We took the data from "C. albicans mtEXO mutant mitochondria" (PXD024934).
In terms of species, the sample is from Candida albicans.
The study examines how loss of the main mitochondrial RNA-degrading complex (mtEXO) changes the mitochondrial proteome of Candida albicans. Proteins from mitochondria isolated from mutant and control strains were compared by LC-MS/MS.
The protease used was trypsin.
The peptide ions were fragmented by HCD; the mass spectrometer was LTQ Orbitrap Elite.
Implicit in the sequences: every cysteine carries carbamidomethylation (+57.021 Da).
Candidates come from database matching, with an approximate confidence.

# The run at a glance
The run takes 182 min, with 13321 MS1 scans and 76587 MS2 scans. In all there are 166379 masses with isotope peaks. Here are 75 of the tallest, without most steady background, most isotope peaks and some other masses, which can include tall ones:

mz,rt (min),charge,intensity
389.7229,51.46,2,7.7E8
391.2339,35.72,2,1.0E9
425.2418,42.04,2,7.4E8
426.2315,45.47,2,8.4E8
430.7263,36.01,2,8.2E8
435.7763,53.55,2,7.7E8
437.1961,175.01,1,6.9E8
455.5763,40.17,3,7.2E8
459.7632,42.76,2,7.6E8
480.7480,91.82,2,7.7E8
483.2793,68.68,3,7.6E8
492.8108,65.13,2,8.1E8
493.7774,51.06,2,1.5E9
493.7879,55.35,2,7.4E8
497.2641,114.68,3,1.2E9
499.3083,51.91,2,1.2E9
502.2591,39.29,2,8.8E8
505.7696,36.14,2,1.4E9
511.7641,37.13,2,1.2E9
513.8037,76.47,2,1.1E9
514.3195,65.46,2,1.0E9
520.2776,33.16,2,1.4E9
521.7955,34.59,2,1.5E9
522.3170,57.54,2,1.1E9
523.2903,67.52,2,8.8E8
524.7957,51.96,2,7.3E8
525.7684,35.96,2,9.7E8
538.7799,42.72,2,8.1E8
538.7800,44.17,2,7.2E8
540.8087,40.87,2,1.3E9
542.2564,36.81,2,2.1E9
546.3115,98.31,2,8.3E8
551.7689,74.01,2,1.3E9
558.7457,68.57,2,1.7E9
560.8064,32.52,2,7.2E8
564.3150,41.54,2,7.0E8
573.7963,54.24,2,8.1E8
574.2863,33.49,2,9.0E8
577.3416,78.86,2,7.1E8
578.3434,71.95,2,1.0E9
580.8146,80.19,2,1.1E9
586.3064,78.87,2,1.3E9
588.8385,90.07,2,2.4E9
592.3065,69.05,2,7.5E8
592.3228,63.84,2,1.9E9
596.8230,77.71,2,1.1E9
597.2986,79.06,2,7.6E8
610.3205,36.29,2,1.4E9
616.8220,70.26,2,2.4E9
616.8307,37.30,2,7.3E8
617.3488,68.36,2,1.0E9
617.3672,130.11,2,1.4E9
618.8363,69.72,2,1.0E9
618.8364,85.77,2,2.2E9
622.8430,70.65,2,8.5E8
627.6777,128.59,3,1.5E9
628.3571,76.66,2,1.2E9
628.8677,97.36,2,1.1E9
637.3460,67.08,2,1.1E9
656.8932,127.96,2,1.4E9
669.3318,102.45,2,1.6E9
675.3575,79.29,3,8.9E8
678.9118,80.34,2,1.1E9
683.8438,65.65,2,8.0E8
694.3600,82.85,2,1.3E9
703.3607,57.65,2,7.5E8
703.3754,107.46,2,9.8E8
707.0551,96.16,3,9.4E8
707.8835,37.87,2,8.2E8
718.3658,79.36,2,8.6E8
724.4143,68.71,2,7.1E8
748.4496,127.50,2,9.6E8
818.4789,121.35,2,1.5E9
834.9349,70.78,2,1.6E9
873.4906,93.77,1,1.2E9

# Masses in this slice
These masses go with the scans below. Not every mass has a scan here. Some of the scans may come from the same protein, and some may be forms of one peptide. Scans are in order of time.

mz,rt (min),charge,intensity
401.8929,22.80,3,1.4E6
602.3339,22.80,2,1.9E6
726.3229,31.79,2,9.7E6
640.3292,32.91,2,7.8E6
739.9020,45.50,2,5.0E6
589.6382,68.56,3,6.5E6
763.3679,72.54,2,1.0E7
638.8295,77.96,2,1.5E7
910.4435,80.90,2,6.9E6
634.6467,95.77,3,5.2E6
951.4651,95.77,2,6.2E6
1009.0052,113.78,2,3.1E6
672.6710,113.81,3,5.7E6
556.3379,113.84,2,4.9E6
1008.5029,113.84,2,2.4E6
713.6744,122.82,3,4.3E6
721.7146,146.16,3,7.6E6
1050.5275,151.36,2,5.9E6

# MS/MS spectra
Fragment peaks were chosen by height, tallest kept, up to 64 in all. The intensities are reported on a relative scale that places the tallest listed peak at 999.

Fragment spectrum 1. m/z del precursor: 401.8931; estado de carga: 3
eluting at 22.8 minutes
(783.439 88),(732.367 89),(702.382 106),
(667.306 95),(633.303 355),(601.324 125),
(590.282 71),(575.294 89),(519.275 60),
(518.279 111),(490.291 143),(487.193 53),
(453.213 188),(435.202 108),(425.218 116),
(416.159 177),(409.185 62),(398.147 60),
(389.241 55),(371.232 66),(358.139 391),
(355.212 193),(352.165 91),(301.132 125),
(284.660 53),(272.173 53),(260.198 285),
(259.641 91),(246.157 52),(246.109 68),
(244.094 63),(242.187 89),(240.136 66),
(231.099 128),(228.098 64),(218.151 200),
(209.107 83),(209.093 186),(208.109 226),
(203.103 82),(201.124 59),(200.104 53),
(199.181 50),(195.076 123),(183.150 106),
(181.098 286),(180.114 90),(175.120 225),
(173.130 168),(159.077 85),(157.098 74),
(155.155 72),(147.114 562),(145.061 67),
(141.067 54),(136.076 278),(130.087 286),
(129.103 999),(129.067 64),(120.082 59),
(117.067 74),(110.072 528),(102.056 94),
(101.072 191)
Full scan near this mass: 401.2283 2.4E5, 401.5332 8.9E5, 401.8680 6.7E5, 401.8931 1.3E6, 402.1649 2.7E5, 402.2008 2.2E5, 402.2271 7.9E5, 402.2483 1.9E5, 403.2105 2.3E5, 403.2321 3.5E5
Annotated peaks: 147.11 [y1], 260.20 [y2], 389.24 [y3], 490.29 [y4], 242.19 [b2], 129.10 [y1-H2O], 130.09 [y1-NH3], 371.23 [y3-H2O], 601.32 [y5-NH3], 284.66 [b5-H2O(2+)], 101.07 [immonium Q], 102.06 [immonium E]
Possible peptides:
#1 LKQDTQTEIK | secure
Protein: Carboxylic ester hydrolase (CAALFM_C203140CA, A0A1D8PGT1)

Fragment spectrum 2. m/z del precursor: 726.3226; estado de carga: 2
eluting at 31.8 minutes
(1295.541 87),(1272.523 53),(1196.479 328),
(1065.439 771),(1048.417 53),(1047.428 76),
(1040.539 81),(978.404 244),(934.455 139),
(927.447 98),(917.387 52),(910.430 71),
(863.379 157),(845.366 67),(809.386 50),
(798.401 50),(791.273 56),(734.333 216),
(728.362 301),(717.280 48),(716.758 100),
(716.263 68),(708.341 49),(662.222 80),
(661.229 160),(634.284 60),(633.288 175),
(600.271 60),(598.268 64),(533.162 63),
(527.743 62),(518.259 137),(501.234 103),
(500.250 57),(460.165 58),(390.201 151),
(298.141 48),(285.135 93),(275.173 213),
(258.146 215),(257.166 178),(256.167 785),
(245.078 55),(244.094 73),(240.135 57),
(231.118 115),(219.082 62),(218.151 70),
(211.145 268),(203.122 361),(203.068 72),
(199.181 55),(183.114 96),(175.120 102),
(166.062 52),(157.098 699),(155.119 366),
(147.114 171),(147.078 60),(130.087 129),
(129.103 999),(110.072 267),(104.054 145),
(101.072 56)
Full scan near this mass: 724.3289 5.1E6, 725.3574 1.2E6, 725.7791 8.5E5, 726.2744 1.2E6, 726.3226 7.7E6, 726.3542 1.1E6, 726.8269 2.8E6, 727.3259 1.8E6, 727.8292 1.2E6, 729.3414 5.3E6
Annotated peaks: 147.11 [y1], 275.17 [y2], 390.20 [y3], 518.26 [y4], 633.29 [y5], 734.33 [y6], 863.38 [y7], 978.40 [y8], 1065.44 [y9], 1196.48 [y10], 1295.54 [y11], 157.10 [b2], 256.17 [b3], 130.09 [y1-NH3], 258.15 [y2-NH3], 500.25 [y4-H2O], 501.23 [y4-NH3], 845.37 [y7-H2O], 1047.43 [y9-H2O], 1048.42 [y9-NH3], 129.10 [a2], 203.07 [int SD], 203.12 [int VM-CO], 219.08 [int MS], 231.12 [int VM], 244.09 [int DQ], 245.08 [int DE], 101.07 [immonium Q], 104.05 [immonium M]
Possible peptides:
#1 GVVMSDETDQDQK | secure
Protein: Carboxylic ester hydrolase (CAALFM_C203140CA, A0A1D8PGT1)

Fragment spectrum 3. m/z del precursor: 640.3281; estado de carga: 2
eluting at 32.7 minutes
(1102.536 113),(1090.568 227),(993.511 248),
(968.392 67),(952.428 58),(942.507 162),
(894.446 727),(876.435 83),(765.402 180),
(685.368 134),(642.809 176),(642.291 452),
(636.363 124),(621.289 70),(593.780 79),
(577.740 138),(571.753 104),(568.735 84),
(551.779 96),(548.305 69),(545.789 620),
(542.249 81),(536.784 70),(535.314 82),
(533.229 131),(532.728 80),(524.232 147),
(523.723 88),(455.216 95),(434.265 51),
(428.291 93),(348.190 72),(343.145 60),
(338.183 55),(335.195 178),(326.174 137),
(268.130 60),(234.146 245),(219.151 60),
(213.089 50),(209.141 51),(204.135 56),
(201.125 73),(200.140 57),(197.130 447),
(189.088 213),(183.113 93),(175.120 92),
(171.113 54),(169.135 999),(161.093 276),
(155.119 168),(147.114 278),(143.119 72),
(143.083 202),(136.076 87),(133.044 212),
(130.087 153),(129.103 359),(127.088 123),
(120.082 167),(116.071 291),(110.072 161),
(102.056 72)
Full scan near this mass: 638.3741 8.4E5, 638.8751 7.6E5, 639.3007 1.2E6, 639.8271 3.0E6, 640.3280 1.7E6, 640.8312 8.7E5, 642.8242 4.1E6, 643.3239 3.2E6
Annotated peaks: 147.11 [y1], 234.15 [y2], 335.20 [y3], 434.27 [y4], 535.31 [y5], 636.36 [y6], 765.40 [y7], 894.45 [y8], 993.51 [y9], 1090.57 [y10], 545.79 [y10(2+)], 189.09 [b2], 129.10 [y1-H2O], 130.09 [y1-NH3], 876.44 [y8-H2O], 536.78 [y10-H2O(2+)], 268.13 [b3-H2O], 161.09 [a2], 326.17 [int PVE], 455.22 [int PVEE], 102.06 [immonium E]
Possible peptides:
#1 STPVEETTVTSK at M+1 | secure
Protein: Carboxylic ester hydrolase (CAALFM_C203140CA, A0A1D8PGT1)

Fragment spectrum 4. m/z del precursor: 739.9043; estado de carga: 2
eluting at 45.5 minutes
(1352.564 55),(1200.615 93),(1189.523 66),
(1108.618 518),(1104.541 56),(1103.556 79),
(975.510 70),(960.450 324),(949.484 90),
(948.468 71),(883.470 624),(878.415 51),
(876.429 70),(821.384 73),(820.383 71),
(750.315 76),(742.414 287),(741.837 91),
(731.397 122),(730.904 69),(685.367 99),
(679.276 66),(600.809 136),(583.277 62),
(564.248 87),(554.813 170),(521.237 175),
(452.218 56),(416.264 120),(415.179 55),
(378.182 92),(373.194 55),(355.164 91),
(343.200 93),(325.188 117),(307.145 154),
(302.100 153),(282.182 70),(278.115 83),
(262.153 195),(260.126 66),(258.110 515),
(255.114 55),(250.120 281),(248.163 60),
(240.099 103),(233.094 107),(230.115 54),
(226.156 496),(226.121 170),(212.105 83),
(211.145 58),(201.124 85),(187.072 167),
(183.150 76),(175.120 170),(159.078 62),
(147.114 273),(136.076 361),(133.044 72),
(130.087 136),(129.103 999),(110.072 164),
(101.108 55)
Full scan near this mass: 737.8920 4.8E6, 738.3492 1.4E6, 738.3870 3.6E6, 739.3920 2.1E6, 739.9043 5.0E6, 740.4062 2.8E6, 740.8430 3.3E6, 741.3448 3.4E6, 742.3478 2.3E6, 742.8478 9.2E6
Annotated peaks: 175.12 [y1], 416.26 [y3], 685.37 [y6], 883.47 [y8], 1108.62 [y10], 554.81 [y10(2+)], 187.07 [b2], 258.11 [b3], 240.10 [b3-H2O], 159.08 [a2], 230.12 [a3], 730.90 [prec-H2O(2+)], 731.40 [prec-NH3(2+)], 282.18 [int AIP], 101.11 [immonium K]
Possible peptides:
#1 EGAIPKPTPGDQLR | secure
Protein: GPI-anchor transamidase subunit (CAALFM_C403130WA, A0A1D8PLR2)
Probably mixed in: KYNDPLADADACK, charge 2, m/z 740.85; its peaks: 147.11 [y1], 307.15 [y2], 378.18 [y3], 521.24 [b4], 564.25 [y5], 679.28 [y6], 750.32 [y7], 960.45 [y9], 1189.52 [y11]

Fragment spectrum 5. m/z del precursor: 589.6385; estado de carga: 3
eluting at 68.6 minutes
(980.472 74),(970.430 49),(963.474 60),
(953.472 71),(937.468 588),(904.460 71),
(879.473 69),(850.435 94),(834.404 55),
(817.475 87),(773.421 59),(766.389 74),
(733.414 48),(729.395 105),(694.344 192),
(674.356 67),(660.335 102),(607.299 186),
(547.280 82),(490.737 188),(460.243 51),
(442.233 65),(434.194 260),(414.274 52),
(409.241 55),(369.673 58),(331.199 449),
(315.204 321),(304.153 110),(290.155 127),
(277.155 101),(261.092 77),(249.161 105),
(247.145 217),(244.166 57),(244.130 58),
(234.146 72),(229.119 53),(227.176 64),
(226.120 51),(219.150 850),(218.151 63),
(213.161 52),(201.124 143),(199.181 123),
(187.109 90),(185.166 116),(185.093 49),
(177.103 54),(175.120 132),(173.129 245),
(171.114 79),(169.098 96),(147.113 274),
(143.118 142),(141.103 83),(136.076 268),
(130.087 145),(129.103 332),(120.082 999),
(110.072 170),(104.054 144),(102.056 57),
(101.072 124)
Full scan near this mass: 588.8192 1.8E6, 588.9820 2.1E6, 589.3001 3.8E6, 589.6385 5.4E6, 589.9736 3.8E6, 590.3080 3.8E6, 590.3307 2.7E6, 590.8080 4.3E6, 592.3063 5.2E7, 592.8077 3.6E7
Annotated peaks: 147.11 [y1], 218.15 [y2], 315.20 [y3], 414.27 [y4], 674.36 [y6], 607.30 [b5], 304.15 [b5(2+)], 369.67 [b6(2+)], 434.19 [b7(2+)], 980.47 [b8], 490.74 [b8(2+)], 547.28 [b9(2+)], 129.10 [y1-H2O], 130.09 [y1-NH3], 201.12 [y2-NH3], 102.06 [a1], 104.05 [immonium M], 110.07 [immonium H]
Possible peptides:
#1 ERPSHMELIMEVPAK | secure
Protein: GPI-anchor transamidase subunit (CAALFM_C403130WA, A0A1D8PLR2)

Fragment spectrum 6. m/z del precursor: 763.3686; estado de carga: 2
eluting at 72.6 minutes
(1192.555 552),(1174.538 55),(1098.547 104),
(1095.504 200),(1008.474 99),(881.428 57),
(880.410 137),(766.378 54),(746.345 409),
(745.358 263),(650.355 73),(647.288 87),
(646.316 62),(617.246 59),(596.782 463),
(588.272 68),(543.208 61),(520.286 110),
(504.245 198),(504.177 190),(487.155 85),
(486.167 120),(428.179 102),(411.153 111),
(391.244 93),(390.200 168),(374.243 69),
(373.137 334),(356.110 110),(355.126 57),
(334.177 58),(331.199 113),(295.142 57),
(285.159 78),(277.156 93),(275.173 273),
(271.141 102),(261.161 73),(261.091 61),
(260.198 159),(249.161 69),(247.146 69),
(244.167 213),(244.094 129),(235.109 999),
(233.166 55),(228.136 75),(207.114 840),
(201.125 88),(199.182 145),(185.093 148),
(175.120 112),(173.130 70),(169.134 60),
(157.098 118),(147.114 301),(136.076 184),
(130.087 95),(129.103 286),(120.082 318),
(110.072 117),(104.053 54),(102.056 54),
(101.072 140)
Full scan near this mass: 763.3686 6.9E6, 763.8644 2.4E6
Annotated peaks: 147.11 [y1], 244.17 [y2], 331.20 [y3], 650.36 [y6], 880.41 [y8], 1008.47 [y9], 1095.50 [y10], 1192.56 [y11], 596.78 [y11(2+)], 235.11 [b2], 334.18 [b3], 129.10 [y1-H2O], 130.09 [y1-NH3], 1174.54 [y11-H2O], 588.27 [y11-NH3(2+)], 207.11 [a2], 157.10 [int PS-CO], 185.09 [int PS], 244.09 [int QD], 247.15 [int FV], 428.18 [int PSQD], 543.21 [int PSQDD], 101.07 [immonium Q], 120.08 [immonium F]
Possible peptides:
#1 SFVPSQDDTFASPK | secure
Protein: Carboxylic ester hydrolase (CAALFM_C203140CA, A0A1D8PGT1)

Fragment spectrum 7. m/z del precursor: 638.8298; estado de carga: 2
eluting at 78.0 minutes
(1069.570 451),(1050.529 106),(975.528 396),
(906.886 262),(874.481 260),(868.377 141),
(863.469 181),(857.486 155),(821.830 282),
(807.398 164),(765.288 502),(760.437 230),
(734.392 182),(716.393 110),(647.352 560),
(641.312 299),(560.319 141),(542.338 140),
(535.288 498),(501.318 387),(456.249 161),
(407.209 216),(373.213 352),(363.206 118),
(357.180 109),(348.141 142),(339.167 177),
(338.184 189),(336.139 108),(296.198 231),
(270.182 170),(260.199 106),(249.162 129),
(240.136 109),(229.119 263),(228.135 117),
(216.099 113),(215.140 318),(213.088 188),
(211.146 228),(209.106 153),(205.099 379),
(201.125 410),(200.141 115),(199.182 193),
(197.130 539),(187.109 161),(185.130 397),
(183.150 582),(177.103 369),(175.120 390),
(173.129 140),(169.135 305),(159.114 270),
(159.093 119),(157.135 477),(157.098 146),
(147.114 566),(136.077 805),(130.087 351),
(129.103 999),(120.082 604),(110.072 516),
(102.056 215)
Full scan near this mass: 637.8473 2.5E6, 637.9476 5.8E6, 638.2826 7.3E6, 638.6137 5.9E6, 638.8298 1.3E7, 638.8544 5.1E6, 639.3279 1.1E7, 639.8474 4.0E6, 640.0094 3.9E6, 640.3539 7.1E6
Annotated peaks: 147.11 [y1], 373.21 [y3], 807.40 [y7], 357.18 [b3], 129.10 [y1-H2O], 130.09 [y1-NH3], 339.17 [b3-H2O], 102.06 [a1], 215.14 [a2], 136.08 [immonium Y]
Possible peptides:
#1 EINLAEYAPEK | uncertain
Protein: GPI-anchor transamidase subunit (CAALFM_C403130WA, A0A1D8PLR2), if the peptide is right

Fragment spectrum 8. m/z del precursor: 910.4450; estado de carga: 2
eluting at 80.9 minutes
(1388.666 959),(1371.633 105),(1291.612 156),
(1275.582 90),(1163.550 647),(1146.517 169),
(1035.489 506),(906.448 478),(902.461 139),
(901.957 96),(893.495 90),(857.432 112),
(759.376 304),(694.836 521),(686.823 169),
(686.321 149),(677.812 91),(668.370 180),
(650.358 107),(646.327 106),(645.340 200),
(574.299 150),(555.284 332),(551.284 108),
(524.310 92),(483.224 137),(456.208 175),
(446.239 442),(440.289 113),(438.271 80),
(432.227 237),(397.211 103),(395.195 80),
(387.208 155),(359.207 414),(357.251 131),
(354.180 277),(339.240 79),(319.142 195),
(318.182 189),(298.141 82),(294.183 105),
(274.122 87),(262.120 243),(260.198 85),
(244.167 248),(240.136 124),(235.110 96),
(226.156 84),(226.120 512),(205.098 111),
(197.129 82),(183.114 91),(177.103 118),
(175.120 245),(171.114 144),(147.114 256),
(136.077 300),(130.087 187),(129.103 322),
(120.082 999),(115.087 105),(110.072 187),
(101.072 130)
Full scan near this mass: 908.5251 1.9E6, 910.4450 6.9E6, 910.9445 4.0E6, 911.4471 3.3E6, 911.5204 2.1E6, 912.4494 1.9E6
Annotated peaks: 175.12 [y1], 359.21 [y3], 446.24 [y4], 574.30 [y5], 645.34 [y6], 759.38 [y7], 906.45 [y8], 1035.49 [y9], 1163.55 [y10], 1291.61 [y11], 1388.67 [y12], 694.84 [y12(2+)], 171.11 [b2], 318.18 [b3], 432.23 [b4], 1146.52 [y10-NH3], 1371.63 [y12-NH3], 686.32 [y12-NH3(2+)], 177.10 [int GF-CO], 205.10 [int GF], 226.12 [int PQ], 262.12 [int FN], 319.14 [int GFN], 354.18 [int PQQ], 483.22 [int PQQE], 101.07 [immonium Q], 120.08 [immonium F], 686.82 [y12-NH3(2+) M+1]
Possible peptides:
#1 IGFNPQQEFNAQSPSR | secure
Protein: Carboxylic ester hydrolase (CAALFM_C203140CA, A0A1D8PGT1)

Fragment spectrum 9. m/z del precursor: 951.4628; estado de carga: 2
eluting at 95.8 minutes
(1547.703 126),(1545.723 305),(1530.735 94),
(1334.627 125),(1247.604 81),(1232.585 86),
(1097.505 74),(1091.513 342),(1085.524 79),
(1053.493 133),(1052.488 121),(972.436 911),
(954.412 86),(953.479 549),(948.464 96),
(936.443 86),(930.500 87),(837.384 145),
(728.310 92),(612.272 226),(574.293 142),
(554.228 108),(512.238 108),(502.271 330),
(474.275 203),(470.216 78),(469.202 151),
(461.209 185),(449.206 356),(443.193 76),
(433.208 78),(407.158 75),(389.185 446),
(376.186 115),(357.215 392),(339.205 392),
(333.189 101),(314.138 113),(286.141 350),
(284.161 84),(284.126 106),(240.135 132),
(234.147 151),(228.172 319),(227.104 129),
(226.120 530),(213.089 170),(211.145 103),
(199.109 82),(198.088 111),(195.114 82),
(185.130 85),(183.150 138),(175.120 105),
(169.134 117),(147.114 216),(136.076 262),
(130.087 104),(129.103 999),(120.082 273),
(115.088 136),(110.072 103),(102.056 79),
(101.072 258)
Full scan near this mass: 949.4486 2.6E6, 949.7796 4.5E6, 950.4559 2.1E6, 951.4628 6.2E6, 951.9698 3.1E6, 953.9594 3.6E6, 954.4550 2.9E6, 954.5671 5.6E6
Annotated peaks: 147.11 [y1], 234.15 [y2], 512.24 [y4], 728.31 [y6], 972.44 [y8], 1085.52 [y9], 1232.59 [y10], 1545.72 [y13], 228.17 [b2], 357.22 [b3], 930.50 [b8], 129.10 [y1-H2O], 130.09 [y1-NH3], 954.41 [y8-H2O], 211.15 [b2-NH3], 339.21 [b3-H2O], 314.14 [int PES], 461.21 [int PESF], 574.29 [int PESFI], 102.06 [immonium E], 120.08 [immonium F], 136.08 [immonium Y]
Possible peptides:
#1 VKEPESFIPFSEYDSK | secure
Protein: Carboxylic ester hydrolase (CAALFM_C203140CA, A0A1D8PGT1)

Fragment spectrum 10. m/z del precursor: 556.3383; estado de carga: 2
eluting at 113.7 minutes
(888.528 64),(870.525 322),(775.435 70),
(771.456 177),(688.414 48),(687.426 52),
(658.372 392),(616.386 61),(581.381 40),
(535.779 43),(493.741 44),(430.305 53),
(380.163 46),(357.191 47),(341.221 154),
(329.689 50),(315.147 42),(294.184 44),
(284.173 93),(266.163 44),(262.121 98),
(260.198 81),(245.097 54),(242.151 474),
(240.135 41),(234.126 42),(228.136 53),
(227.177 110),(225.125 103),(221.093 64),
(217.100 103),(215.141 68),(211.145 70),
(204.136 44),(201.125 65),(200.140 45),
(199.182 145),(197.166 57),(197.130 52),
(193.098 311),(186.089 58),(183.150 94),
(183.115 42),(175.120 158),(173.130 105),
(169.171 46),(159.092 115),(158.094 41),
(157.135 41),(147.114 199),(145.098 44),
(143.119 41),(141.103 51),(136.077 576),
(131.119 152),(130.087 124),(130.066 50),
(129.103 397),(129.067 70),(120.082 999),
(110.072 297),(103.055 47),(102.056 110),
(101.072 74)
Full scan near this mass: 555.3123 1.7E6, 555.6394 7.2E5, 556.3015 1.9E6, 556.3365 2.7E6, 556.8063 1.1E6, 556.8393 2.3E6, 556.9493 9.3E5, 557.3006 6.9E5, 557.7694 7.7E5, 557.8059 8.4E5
Annotated peaks: 175.12 [y1], 658.37 [y5], 329.69 [y5(2+)], 771.46 [y6], 870.53 [y7], 242.15 [b2], 341.22 [b3], 158.09 [y1-NH3], 225.13 [b2-NH3], 101.07 [immonium Q], 159.09 [immonium W]
Possible peptides:
#1 IQVLPISWR | secure
Protein: Carboxylic ester hydrolase (CAALFM_C203140CA, A0A1D8PGT1)

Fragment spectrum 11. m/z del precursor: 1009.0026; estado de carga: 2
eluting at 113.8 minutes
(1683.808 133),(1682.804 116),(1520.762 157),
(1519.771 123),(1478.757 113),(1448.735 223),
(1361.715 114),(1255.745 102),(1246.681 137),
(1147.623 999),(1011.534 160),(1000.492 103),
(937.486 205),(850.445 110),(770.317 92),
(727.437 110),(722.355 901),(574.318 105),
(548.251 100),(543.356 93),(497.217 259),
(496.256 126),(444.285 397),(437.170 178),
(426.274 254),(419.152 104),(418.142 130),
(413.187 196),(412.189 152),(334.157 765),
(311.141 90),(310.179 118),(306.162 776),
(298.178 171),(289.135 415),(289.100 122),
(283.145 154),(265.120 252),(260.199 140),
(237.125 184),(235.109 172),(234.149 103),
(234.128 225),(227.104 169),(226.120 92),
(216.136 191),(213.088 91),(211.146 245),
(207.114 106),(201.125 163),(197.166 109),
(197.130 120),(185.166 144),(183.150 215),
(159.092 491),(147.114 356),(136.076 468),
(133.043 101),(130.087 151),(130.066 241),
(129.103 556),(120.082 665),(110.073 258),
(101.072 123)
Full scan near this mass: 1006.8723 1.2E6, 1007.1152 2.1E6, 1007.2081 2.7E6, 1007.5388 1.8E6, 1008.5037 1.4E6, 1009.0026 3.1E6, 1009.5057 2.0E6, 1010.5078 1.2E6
Annotated peaks: 147.11 [y1], 310.18 [y2], 496.26 [y3], 722.36 [y5], 850.45 [y6], 937.49 [y7], 1147.62 [y9], 574.32 [y9(2+)], 1246.68 [y10], 1361.72 [y11], 1448.74 [y12], 1519.77 [y13], 334.16 [b2], 497.22 [b3], 770.32 [b6], 1520.76 [b13], 129.10 [y1-H2O], 130.09 [y1-NH3], 306.16 [a2], 183.15 [int PI-CO], 197.13 [int VP], 201.13 [int IS], 207.11 [int YA-CO], 211.15 [int PI], 216.14 [int SK], 227.10 [int PE], 235.11 [int YA], 283.15 [int FY-CO], 298.18 [int PIS], 311.14 [int FY], 413.19 [int PEW], 426.27 [int PISK], 437.17 [int YASD], 120.08 [immonium F], 136.08 [immonium Y], 159.09 [immonium W]
Possible peptides:
#1 WFYASDVPISKPEWYK at M+1 | secure
Protein: Carboxylic ester hydrolase (CAALFM_C203140CA, A0A1D8PGT1)

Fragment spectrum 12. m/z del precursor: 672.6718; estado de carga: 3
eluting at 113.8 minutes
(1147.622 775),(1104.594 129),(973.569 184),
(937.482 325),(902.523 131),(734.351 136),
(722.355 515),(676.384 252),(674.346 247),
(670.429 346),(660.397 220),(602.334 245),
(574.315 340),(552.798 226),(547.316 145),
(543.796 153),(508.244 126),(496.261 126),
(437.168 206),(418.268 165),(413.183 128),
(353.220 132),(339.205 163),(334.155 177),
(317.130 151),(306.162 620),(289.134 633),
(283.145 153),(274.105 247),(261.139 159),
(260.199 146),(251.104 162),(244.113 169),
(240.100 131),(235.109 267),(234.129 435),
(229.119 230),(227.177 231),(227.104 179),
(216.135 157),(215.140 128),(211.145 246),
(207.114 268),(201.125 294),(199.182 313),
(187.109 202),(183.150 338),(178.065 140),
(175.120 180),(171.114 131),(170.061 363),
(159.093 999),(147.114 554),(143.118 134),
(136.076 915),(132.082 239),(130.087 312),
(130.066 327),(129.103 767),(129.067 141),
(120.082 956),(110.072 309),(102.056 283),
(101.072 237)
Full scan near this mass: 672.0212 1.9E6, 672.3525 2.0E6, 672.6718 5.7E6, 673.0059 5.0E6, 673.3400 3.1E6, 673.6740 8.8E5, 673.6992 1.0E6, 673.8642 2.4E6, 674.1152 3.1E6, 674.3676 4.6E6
Annotated peaks: 147.11 [y1], 496.26 [y3], 722.36 [y5], 937.48 [y7], 1147.62 [y9], 574.32 [y9(2+)], 334.16 [b2], 129.10 [y1-H2O], 130.09 [y1-NH3], 306.16 [a2], 274.11 [int ASD], 413.18 [int PEW], 437.17 [int YASD], 102.06 [immonium E], 120.08 [immonium F], 136.08 [immonium Y], 159.09 [immonium W]
Possible peptides:
#1 WFYASDVPISKPEWYK | probable
Protein: Carboxylic ester hydrolase (CAALFM_C203140CA, A0A1D8PGT1)

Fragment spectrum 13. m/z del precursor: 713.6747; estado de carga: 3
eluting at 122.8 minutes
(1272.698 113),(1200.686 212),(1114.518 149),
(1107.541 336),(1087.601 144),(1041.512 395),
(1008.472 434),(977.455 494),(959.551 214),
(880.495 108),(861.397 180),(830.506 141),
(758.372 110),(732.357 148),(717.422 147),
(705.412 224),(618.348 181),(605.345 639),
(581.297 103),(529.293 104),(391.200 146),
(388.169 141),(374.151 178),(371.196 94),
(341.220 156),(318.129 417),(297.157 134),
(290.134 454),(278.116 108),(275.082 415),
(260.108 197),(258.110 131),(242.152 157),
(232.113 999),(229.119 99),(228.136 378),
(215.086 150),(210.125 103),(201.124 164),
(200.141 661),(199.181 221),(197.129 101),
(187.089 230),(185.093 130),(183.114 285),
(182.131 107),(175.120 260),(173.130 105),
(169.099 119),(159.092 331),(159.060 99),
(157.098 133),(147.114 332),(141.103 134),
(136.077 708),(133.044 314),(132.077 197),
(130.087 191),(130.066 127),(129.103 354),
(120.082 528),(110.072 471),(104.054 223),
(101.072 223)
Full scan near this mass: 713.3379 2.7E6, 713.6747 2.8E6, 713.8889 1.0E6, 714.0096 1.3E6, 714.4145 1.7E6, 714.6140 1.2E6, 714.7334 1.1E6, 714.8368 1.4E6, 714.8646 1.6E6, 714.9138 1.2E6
Annotated peaks: 175.12 [y1], 605.35 [y5], 977.46 [y8], 1114.52 [y9], 260.11 [b2], 374.15 [b3], 133.04 [a1], 232.11 [a2], 391.20 [int NLY], 110.07 [immonium H], 120.08 [immonium F], 136.08 [immonium Y]
Possible peptides:
#1 CVNLYNIFHPCDPVAYR at M+1 | probable
Protein: Carboxylic ester hydrolase (CAALFM_C203140CA, A0A1D8PGT1)

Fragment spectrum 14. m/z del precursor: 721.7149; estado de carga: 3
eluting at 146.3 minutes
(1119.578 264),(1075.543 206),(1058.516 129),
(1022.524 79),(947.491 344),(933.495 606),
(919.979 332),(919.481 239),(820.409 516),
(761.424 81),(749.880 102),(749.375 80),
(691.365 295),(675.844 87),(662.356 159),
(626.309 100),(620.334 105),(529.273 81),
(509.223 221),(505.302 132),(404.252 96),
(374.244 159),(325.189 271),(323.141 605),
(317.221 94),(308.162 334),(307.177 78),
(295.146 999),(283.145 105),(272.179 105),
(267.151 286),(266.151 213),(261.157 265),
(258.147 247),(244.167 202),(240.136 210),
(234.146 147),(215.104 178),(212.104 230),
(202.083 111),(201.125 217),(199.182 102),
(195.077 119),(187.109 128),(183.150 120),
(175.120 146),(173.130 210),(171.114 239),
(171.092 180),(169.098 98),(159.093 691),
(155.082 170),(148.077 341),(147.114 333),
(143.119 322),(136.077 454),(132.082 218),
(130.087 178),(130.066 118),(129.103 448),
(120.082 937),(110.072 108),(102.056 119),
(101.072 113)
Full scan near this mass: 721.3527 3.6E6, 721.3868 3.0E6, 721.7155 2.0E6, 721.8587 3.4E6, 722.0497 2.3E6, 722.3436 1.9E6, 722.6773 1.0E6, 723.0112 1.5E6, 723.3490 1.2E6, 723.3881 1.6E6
Annotated peaks: 147.11 [y1], 261.16 [y3], 374.24 [y4], 244.17 [y5(2+)], 1022.52 [y10], 919.48 [y18(2+)], 212.10 [b2], 325.19 [b3], 129.10 [y1-H2O], 130.09 [y1-NH3], 187.11 [y2-NH3], 761.42 [y8-NH3], 195.08 [b2-NH3], 307.18 [b3-H2O], 308.16 [b3-NH3], 662.36 [b7-NH3], 240.14 [int GIS-H2O], 258.15 [int GIS], 102.06 [immonium E], 120.08 [immonium F], 919.98 [y18(2+) M+1]
Possible peptides:
#1 NPLPGISDAFKEDFGSIIGGK at M+1 | probable
Protein: Carboxylic ester hydrolase (CAALFM_C203140CA, A0A1D8PGT1)

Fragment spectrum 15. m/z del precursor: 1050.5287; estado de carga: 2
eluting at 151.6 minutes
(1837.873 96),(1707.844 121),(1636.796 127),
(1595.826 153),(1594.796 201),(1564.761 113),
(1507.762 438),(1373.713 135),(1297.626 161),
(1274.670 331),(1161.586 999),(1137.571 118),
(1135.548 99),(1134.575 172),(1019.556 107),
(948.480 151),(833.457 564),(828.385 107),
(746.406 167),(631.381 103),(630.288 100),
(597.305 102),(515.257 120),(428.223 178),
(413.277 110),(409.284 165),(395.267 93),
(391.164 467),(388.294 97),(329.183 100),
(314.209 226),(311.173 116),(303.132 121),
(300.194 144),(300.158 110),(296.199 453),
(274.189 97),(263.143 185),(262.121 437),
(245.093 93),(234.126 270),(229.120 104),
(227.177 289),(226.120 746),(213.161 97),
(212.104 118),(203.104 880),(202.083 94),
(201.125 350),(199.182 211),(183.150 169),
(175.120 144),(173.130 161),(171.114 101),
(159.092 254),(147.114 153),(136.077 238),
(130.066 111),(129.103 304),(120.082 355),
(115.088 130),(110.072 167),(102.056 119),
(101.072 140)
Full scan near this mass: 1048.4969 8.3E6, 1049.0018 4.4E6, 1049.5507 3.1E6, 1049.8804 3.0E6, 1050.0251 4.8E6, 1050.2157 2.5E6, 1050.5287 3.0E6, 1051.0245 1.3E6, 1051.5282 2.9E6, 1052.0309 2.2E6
Annotated peaks: 175.12 [y1], 274.19 [y2], 833.46 [y7], 948.48 [y8], 1134.58 [y9], 1297.63 [y10], 1507.76 [y12], 1594.80 [y13], 262.12 [b2], 391.16 [b3], 245.09 [b2-NH3], 234.13 [a2], 102.06 [immonium E], 120.08 [immonium F], 136.08 [immonium Y], 159.09 [immonium W]
Possible peptides:
#1 NFELSPIYWDGPIYEVR at M+2 | secure
Protein: Carboxylic ester hydrolase (CAALFM_C203140CA, A0A1D8PGT1)

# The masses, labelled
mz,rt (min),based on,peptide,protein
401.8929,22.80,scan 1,LKQDTQTEIK,Carboxylic ester hydrolase (A0A1D8PGT1)
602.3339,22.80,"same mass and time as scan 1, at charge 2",LKQDTQTEIK,Carboxylic ester hydrolase (A0A1D8PGT1)
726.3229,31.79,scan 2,GVVMSDETDQDQK,Carboxylic ester hydrolase (A0A1D8PGT1)
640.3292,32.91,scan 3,STPVEETTVTSK at M+1,Carboxylic ester hydrolase (A0A1D8PGT1)
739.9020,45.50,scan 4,EGAIPKPTPGDQLR,GPI-anchor transamidase subunit (A0A1D8PLR2)
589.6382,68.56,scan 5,ERPSHMELIMEVPAK,GPI-anchor transamidase subunit (A0A1D8PLR2)
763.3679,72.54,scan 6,SFVPSQDDTFASPK,Carboxylic ester hydrolase (A0A1D8PGT1)
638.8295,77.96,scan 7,EINLAEYAPEK (only a guess),"GPI-anchor transamidase subunit (A0A1D8PLR2), if the peptide is right"
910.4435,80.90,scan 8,IGFNPQQEFNAQSPSR,Carboxylic ester hydrolase (A0A1D8PGT1)
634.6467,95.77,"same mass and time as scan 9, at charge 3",VKEPESFIPFSEYDSK,Carboxylic ester hydrolase (A0A1D8PGT1)
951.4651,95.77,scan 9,VKEPESFIPFSEYDSK,Carboxylic ester hydrolase (A0A1D8PGT1)
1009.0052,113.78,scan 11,WFYASDVPISKPEWYK at M+1,Carboxylic ester hydrolase (A0A1D8PGT1)
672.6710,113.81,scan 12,WFYASDVPISKPEWYK,Carboxylic ester hydrolase (A0A1D8PGT1)
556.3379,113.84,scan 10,IQVLPISWR,Carboxylic ester hydrolase (A0A1D8PGT1)
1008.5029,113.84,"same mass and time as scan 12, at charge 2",WFYASDVPISKPEWYK,Carboxylic ester hydrolase (A0A1D8PGT1)
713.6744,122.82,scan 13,CVNLYNIFHPCDPVAYR at M+1,Carboxylic ester hydrolase (A0A1D8PGT1)
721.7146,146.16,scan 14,NPLPGISDAFKEDFGSIIGGK at M+1,Carboxylic ester hydrolase (A0A1D8PGT1)
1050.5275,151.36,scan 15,NFELSPIYWDGPIYEVR at M+2,Carboxylic ester hydrolase (A0A1D8PGT1)

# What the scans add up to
- Scans 1, 2, 3, 6, 8, 9, 10, 11, 12, 13, 14 and 15: 11 peptides of Carboxylic ester hydrolase (CAALFM_C203140CA, A0A1D8PGT1). These scans cover residues 55-70, 74-89, 117-133, 189-198, 275-295, 400-408, 411-426, 555-585, 662-674 and 740-751 of its 751 residues.
- Scans 4 and 5: 2 peptides of GPI-anchor transamidase subunit (CAALFM_C403130WA, A0A1D8PLR2). These scans cover residues 270-283 and 474-488 of its 621 residues. Scan 7 may belong here too.